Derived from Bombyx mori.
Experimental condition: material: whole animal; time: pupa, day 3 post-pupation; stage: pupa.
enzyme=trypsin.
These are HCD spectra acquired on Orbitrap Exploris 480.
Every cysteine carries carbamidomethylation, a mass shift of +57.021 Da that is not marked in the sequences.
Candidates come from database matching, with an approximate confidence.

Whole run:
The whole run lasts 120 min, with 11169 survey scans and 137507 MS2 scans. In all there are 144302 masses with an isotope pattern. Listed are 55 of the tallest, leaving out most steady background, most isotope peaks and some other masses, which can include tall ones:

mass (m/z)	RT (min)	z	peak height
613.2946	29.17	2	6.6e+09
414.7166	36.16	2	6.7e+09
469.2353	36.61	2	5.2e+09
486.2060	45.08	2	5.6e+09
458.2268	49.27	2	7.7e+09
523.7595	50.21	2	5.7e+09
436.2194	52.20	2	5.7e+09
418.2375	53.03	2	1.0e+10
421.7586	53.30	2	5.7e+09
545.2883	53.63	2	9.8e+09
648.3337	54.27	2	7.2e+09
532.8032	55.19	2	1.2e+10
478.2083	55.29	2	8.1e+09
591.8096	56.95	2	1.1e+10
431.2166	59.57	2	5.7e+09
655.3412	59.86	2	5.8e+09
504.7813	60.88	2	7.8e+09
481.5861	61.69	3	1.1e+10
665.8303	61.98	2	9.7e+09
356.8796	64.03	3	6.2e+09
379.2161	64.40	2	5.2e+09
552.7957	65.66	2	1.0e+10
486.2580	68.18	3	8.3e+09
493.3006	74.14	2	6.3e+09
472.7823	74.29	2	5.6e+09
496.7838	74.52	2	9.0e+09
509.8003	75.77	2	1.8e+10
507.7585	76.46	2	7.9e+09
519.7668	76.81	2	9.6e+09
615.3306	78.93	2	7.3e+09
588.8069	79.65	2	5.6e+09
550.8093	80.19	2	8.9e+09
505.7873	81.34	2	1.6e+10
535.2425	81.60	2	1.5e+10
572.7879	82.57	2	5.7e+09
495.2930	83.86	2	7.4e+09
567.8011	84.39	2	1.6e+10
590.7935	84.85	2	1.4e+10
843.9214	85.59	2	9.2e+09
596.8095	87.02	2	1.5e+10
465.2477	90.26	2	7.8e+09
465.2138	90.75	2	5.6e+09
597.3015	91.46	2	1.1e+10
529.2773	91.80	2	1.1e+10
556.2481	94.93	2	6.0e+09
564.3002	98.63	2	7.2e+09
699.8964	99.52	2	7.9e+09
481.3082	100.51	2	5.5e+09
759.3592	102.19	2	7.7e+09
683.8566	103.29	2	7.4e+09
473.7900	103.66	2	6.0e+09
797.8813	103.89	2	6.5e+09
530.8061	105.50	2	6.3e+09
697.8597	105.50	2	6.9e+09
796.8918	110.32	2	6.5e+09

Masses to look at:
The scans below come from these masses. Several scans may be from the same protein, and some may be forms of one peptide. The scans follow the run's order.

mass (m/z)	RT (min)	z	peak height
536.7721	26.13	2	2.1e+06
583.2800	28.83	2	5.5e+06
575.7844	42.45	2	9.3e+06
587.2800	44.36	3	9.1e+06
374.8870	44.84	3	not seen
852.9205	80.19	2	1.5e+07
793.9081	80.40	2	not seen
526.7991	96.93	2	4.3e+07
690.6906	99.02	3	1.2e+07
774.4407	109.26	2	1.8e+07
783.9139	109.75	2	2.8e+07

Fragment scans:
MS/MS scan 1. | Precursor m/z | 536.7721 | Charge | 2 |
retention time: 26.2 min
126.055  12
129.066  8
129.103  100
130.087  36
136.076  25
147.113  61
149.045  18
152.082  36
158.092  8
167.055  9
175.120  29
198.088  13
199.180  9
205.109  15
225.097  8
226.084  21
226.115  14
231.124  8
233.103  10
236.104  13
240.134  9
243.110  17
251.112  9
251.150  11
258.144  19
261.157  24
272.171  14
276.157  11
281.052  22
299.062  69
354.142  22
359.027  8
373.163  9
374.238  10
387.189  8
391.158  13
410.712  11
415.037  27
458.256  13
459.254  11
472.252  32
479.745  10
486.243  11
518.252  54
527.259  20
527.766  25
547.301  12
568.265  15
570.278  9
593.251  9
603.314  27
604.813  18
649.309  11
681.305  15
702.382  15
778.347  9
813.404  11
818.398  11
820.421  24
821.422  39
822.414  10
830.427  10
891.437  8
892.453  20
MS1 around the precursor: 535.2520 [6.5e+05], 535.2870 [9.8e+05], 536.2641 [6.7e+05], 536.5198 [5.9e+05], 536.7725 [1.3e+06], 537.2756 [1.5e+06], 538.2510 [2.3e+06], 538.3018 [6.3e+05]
Matched peaks: 129.10 [y1-H2O], 130.09 [y1-NH3], 147.11 [y1], 225.10 [b2-H2O], 226.08 [b2-NH3], 243.11 [b2], 261.16 [y2], 354.14 [b3-NH3], 374.24 [y3], 527.77 [p-H2O^2], 603.31 [y5], 681.31 [b6-H2O], 702.38 [y6]
Interpretation: QNQVNDLNK (confident)
From: RRM domain-containing protein (A0A8R1WGM9)

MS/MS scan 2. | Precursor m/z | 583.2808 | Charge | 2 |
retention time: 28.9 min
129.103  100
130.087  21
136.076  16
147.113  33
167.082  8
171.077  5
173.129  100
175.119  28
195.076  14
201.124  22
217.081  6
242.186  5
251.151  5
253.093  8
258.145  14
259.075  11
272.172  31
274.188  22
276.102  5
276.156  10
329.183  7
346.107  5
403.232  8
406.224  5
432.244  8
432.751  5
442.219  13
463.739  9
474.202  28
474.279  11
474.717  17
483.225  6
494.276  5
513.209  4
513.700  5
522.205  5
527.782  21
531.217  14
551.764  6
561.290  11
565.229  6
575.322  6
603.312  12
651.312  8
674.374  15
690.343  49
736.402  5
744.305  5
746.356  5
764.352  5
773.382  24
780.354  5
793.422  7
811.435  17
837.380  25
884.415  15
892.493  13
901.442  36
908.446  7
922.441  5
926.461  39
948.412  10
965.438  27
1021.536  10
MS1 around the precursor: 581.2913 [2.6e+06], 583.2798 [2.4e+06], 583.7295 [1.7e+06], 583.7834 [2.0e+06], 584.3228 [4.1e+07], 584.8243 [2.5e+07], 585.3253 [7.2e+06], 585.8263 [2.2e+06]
Matched peaks: 173.13 [a2], 175.12 [y1], 201.12 [b2], 274.19 [y2], 329.18 [b3], 403.23 [y3], 483.23 [y8^2], 603.31 [y5], 690.34 [y6], 773.38 [y7-CH4SO], 837.38 [y7], 901.44 [y8-CH4SO], 948.41 [y8-NH3], 965.44 [y8]
Interpretation: TVQM[Oxidation]SEAEVR (confident)
From: Serine/threonine-protein phosphatase (A0A8R2M2W1)

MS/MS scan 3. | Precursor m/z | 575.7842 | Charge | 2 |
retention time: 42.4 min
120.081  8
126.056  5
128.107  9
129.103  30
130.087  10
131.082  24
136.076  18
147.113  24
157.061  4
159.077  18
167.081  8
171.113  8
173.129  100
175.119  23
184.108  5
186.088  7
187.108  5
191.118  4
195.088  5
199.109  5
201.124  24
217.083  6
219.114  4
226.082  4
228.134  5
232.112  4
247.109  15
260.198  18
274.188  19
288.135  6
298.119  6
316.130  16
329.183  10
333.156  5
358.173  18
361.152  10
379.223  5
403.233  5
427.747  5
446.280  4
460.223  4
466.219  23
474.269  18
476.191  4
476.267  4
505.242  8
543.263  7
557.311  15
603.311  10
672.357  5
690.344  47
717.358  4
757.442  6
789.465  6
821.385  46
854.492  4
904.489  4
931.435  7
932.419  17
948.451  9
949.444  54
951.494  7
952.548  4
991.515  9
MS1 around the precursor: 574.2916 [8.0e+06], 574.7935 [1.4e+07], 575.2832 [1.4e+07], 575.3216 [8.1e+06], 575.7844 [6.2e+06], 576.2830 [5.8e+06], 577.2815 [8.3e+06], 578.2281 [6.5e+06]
Matched peaks: 173.13 [a2], 175.12 [y1], 201.12 [b2], 217.08 [internal-SE], 228.13 [internal-VQ], 274.19 [y2], 329.18 [b3], 403.23 [y3], 460.22 [b4], 466.22 [y8-H2O^2], 474.27 [y4], 603.31 [y5], 690.34 [y6], 821.39 [y7], 931.44 [y8-H2O], 932.42 [y8-NH3], 949.44 [y8]
Interpretation: TVQMSEAEVR as its M+1 isotope (confident)
From: Serine/threonine-protein phosphatase (A0A8R2M2W1)

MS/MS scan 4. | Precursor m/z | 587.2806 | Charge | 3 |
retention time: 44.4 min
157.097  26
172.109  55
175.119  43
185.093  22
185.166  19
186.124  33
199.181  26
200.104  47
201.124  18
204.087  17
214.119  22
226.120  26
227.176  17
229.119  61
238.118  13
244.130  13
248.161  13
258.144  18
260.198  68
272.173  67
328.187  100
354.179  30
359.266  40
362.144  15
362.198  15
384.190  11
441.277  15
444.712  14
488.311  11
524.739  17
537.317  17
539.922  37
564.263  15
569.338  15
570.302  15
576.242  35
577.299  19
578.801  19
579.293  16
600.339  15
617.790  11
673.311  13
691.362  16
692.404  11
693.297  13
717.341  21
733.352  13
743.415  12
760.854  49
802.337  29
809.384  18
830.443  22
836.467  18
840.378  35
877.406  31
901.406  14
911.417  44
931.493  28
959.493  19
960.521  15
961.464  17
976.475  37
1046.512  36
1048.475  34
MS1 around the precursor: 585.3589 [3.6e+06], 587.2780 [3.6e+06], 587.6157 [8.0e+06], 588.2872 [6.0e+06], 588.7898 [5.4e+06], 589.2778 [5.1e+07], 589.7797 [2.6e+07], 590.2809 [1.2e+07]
Matched peaks: 248.16 [y2], 362.20 [y3], 524.74 [y9^2], 539.92 [y15^3], 564.26 [y5], 617.79 [y11^2], 673.31 [y12-NH3^2], 693.30 [y6], 717.34 [y13^2], 760.85 [y14^2], 809.38 [y15^2], 840.38 [y7], 911.42 [y8], 1048.48 [y9]
Interpretation: AAPSAQSVHAFESDNTK (confident)
From: RRM domain-containing protein (A0A8R1WGM9)

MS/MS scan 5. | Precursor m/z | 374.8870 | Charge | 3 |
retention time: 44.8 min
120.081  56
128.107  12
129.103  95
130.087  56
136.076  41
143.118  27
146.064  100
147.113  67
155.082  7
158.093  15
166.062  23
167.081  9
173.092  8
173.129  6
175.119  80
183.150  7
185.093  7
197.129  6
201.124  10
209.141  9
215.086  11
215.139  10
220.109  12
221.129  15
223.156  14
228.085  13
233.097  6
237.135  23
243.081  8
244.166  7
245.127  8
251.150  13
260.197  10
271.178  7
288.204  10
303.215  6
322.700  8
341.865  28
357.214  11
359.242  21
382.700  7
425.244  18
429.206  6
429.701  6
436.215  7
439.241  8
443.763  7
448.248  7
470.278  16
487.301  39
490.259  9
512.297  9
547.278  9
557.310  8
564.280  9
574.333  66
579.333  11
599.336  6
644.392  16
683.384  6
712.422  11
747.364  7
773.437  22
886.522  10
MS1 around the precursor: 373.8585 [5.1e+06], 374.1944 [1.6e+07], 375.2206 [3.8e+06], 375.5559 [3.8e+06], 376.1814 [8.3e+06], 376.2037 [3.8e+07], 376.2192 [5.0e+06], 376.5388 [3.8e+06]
Matched peaks: 129.10 [y1-H2O], 130.09 [y1-NH3], 147.11 [y1], 209.14 [a2], 237.14 [b2], 260.20 [y2], 322.70 [y5^2], 341.87 [y8^3], 443.76 [y7^2], 512.30 [y8^2], 644.39 [y5], 773.44 [y6], 886.52 [y7]
Interpretation: VHLEMRPIK (confident)
From: RRM domain-containing protein (A0A8R1WGM9)

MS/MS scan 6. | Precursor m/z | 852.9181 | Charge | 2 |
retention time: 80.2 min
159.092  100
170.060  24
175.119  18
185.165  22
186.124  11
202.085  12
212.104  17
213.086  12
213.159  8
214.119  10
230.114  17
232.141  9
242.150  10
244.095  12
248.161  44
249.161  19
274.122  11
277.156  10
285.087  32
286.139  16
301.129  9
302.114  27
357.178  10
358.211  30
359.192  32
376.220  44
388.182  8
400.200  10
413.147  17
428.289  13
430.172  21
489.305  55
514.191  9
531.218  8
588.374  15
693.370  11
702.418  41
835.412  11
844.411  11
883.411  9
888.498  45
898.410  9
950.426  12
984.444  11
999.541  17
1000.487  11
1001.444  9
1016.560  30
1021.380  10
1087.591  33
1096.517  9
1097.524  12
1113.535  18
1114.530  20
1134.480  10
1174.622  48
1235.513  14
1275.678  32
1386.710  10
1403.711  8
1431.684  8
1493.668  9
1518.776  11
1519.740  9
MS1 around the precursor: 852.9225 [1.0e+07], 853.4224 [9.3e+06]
Matched peaks: 159.09 [immonium W], 185.17 [internal-VI-CO], 186.12 [internal-NV-CO], 212.10 [internal-QT-H2O], 213.16 [internal-VI], 214.12 [internal-NV], 230.11 [internal-QT], 242.15 [internal-IQ], 244.10 [internal-DQ], 248.16 [y2], 274.12 [a2], 301.13 [internal-WN], 302.11 [b2], 358.21 [y3-H2O], 359.19 [y3-NH3], 376.22 [y3], 388.18 [internal-QTSA], 400.20 [internal-WNV], 413.15 [b3-NH3], 430.17 [b3], 489.31 [y4], 514.19 [b4-NH3], 531.22 [b4], 588.37 [y5], 693.37 [y12-H2O^2], 702.42 [y6], 844.41 [p-NH3^2], 888.50 [y7], 999.54 [y8-NH3], 1016.56 [y8], 1087.59 [y9], 1174.62 [y10], 1275.68 [y11], 1386.71 [y12-NH3], 1403.71 [y12], 1518.78 [y13]
Interpretation: WDQTSAQWNVIQTK (confident)
From: RRM domain-containing protein (A0A8R1WGM9)
Likely also present: DGLALTLDDENSNDGR [z=2] - 175.12 [y1], 232.14 [y2], 286.14 [b3], 357.18 [b4], 1021.38 [y9], 1235.51 [y11]

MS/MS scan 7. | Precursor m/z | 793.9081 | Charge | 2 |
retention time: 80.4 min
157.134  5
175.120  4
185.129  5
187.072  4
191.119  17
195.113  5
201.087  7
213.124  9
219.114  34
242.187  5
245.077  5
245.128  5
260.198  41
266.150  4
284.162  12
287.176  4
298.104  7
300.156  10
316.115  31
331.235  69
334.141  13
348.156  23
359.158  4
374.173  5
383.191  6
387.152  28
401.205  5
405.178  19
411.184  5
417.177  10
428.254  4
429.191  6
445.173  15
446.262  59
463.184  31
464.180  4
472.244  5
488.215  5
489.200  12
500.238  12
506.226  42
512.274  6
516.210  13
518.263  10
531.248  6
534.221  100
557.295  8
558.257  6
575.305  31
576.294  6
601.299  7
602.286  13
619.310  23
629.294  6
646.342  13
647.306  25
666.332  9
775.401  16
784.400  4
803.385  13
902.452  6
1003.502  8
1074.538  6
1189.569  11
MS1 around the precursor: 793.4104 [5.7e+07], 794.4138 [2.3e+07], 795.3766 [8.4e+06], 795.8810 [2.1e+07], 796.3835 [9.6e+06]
Matched peaks: no assignments
Interpretation: no reliable match

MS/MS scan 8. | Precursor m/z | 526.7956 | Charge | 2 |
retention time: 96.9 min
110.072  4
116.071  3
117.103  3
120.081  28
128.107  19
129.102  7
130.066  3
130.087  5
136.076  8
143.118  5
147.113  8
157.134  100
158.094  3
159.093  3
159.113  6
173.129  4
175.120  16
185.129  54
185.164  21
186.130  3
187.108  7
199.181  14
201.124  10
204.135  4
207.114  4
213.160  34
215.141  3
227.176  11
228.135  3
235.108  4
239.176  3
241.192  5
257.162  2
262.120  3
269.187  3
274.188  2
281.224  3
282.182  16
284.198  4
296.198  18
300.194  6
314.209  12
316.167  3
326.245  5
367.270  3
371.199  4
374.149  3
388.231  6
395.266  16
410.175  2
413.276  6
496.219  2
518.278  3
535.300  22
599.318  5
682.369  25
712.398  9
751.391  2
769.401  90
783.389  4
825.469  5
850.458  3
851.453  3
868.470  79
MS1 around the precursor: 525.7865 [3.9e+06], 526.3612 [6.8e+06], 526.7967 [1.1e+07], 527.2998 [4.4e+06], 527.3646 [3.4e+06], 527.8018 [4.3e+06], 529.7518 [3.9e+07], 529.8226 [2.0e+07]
Matched peaks: 120.08 [immonium F], 157.13 [a2], 158.09 [y1-NH3], 159.11 [internal-VS-CO], 175.12 [y1], 185.13 [b2], 185.16 [internal-IV-CO], 187.11 [internal-VS], 207.11 [internal-SF-CO], 213.16 [internal-IV], 235.11 [internal-SF], 257.16 [y2-NH3], 262.12 [internal-FN], 274.19 [y2], 282.18 [internal-IVS-H2O], 284.20 [b3], 300.19 [internal-IVS], 388.23 [y3], 496.22 [internal-SFFN], 535.30 [y4], 682.37 [y5], 751.39 [y6-H2O], 769.40 [y6], 850.46 [y7-H2O], 868.47 [y7]
Interpretation: AIVSFFNVR (probable)
From: RRM domain-containing protein (A0A8R1WGM9)

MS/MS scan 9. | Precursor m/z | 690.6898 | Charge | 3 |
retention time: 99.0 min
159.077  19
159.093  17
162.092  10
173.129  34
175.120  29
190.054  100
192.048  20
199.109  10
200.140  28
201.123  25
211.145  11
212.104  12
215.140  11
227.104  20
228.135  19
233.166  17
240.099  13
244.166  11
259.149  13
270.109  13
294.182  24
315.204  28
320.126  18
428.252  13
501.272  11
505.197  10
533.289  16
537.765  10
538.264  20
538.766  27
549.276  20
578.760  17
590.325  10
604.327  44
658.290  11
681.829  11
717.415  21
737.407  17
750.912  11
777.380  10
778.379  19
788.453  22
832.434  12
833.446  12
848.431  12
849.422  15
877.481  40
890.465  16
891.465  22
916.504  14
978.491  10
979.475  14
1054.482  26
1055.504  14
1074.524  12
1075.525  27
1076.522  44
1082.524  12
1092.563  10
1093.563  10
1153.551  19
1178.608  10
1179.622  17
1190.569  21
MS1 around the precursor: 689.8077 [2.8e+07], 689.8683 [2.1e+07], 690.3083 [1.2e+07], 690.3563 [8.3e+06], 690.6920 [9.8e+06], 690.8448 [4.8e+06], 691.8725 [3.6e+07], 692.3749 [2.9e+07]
Matched peaks: 175.12 [y1], 215.14 [a2], 533.29 [y4], 604.33 [y5], 658.29 [b5], 717.42 [y6], 788.45 [y7], 832.43 [y15^2], 916.50 [y8], 978.49 [y17^2], 1054.48 [b9], 1153.55 [b10]
Interpretation: IEYDHPVEAVQAIAMLNR as its M+1 isotope (confident)
From: RRM domain-containing protein (A0A8R1WGM9)

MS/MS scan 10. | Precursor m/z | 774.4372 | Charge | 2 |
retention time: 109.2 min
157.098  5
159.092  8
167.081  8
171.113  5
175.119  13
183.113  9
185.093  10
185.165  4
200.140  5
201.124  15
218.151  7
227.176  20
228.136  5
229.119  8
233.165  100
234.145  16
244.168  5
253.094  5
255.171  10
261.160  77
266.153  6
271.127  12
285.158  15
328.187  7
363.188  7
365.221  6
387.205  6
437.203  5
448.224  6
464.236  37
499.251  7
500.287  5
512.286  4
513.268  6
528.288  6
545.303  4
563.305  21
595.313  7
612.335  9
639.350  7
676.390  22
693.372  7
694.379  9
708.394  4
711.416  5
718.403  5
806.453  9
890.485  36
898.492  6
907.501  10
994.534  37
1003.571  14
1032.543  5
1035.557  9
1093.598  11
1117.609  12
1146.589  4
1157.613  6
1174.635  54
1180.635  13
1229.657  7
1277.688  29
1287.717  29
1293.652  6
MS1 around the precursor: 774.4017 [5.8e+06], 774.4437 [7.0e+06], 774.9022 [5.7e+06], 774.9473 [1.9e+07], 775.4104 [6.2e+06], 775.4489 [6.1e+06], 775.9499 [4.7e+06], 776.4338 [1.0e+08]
Matched peaks: 171.11 [internal-IG], 183.11 [internal-VT-H2O], 200.14 [internal-NL-CO], 201.12 [internal-VT], 228.14 [internal-NL], 229.12 [internal-LD], 233.17 [a2], 234.15 [y2], 261.16 [b2], 285.16 [internal-IGN], 328.19 [internal-LDV], 363.19 [y3], 464.24 [y4], 528.29 [b5-NH3], 563.31 [y5], 676.39 [y6], 890.49 [y8], 1003.57 [y9], 1117.61 [y10], 1157.61 [y11-NH3], 1174.64 [y11], 1287.72 [y12]
Interpretation: IFIGNLDVLVTESK (confident)
From: RRM domain-containing protein (A0A8R1WGM9)

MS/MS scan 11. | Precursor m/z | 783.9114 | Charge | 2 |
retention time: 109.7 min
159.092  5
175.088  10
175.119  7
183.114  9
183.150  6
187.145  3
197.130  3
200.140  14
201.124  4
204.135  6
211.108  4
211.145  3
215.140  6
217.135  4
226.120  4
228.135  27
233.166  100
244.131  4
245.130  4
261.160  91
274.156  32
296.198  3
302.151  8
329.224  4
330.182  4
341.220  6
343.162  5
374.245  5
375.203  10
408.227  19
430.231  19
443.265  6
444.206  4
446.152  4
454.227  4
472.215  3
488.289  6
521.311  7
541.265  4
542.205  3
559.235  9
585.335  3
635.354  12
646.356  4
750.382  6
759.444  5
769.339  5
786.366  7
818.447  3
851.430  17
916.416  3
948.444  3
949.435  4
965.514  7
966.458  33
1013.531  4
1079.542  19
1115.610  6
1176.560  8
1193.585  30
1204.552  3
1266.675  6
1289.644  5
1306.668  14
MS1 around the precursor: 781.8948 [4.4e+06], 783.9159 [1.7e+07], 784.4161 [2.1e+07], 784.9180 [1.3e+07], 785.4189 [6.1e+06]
Matched peaks: 200.14 [internal-IN-CO], 228.14 [internal-IN], 233.17 [a2], 244.13 [y2-NH3], 261.16 [b2], 341.22 [internal-INL], 343.16 [internal-NLD], 374.25 [b3], 375.20 [internal-FIN], 408.23 [y3], 446.15 [internal-DTDN], 488.29 [b4], 521.31 [y4], 635.35 [y5], 750.38 [y6], 851.43 [y7], 948.44 [y8-H2O], 949.44 [y8-NH3], 966.46 [y8], 1079.54 [y9], 1176.56 [y10-NH3], 1193.59 [y10], 1289.64 [b11-NH3], 1306.67 [b11]
Interpretation: LFINLDTDNLFNK (confident)
From: RRM domain-containing protein (A0A8R1WGM9)

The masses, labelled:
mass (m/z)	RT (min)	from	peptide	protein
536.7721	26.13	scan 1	QNQVNDLNK	RRM domain-containing protein (A0A8R1WGM9)
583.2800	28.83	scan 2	TVQM[Oxidation]SEAEVR	Serine/threonine-protein phosphatase (A0A8R2M2W1)
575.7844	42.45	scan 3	TVQMSEAEVR as its M+1 isotope	Serine/threonine-protein phosphatase (A0A8R2M2W1)
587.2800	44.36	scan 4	AAPSAQSVHAFESDNTK	RRM domain-containing protein (A0A8R1WGM9)
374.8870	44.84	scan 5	VHLEMRPIK	RRM domain-containing protein (A0A8R1WGM9)
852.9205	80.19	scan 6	WDQTSAQWNVIQTK	RRM domain-containing protein (A0A8R1WGM9)
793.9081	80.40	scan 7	unknown	-
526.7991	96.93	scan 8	AIVSFFNVR	RRM domain-containing protein (A0A8R1WGM9)
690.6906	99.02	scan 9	IEYDHPVEAVQAIAMLNR as its M+1 isotope	RRM domain-containing protein (A0A8R1WGM9)
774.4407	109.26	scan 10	IFIGNLDVLVTESK	RRM domain-containing protein (A0A8R1WGM9)
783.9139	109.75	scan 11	LFINLDTDNLFNK	RRM domain-containing protein (A0A8R1WGM9)

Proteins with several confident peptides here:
- Scans 1, 4, 5, 6, 8, 9, 10 and 11: 8 peptides of RRM domain-containing protein (A0A8R1WGM9). These scans cover residues 109-121, 203-216, 246-263, 309-317, 330-338, 410-423, 448-464 and 505-513 of its 537 residues.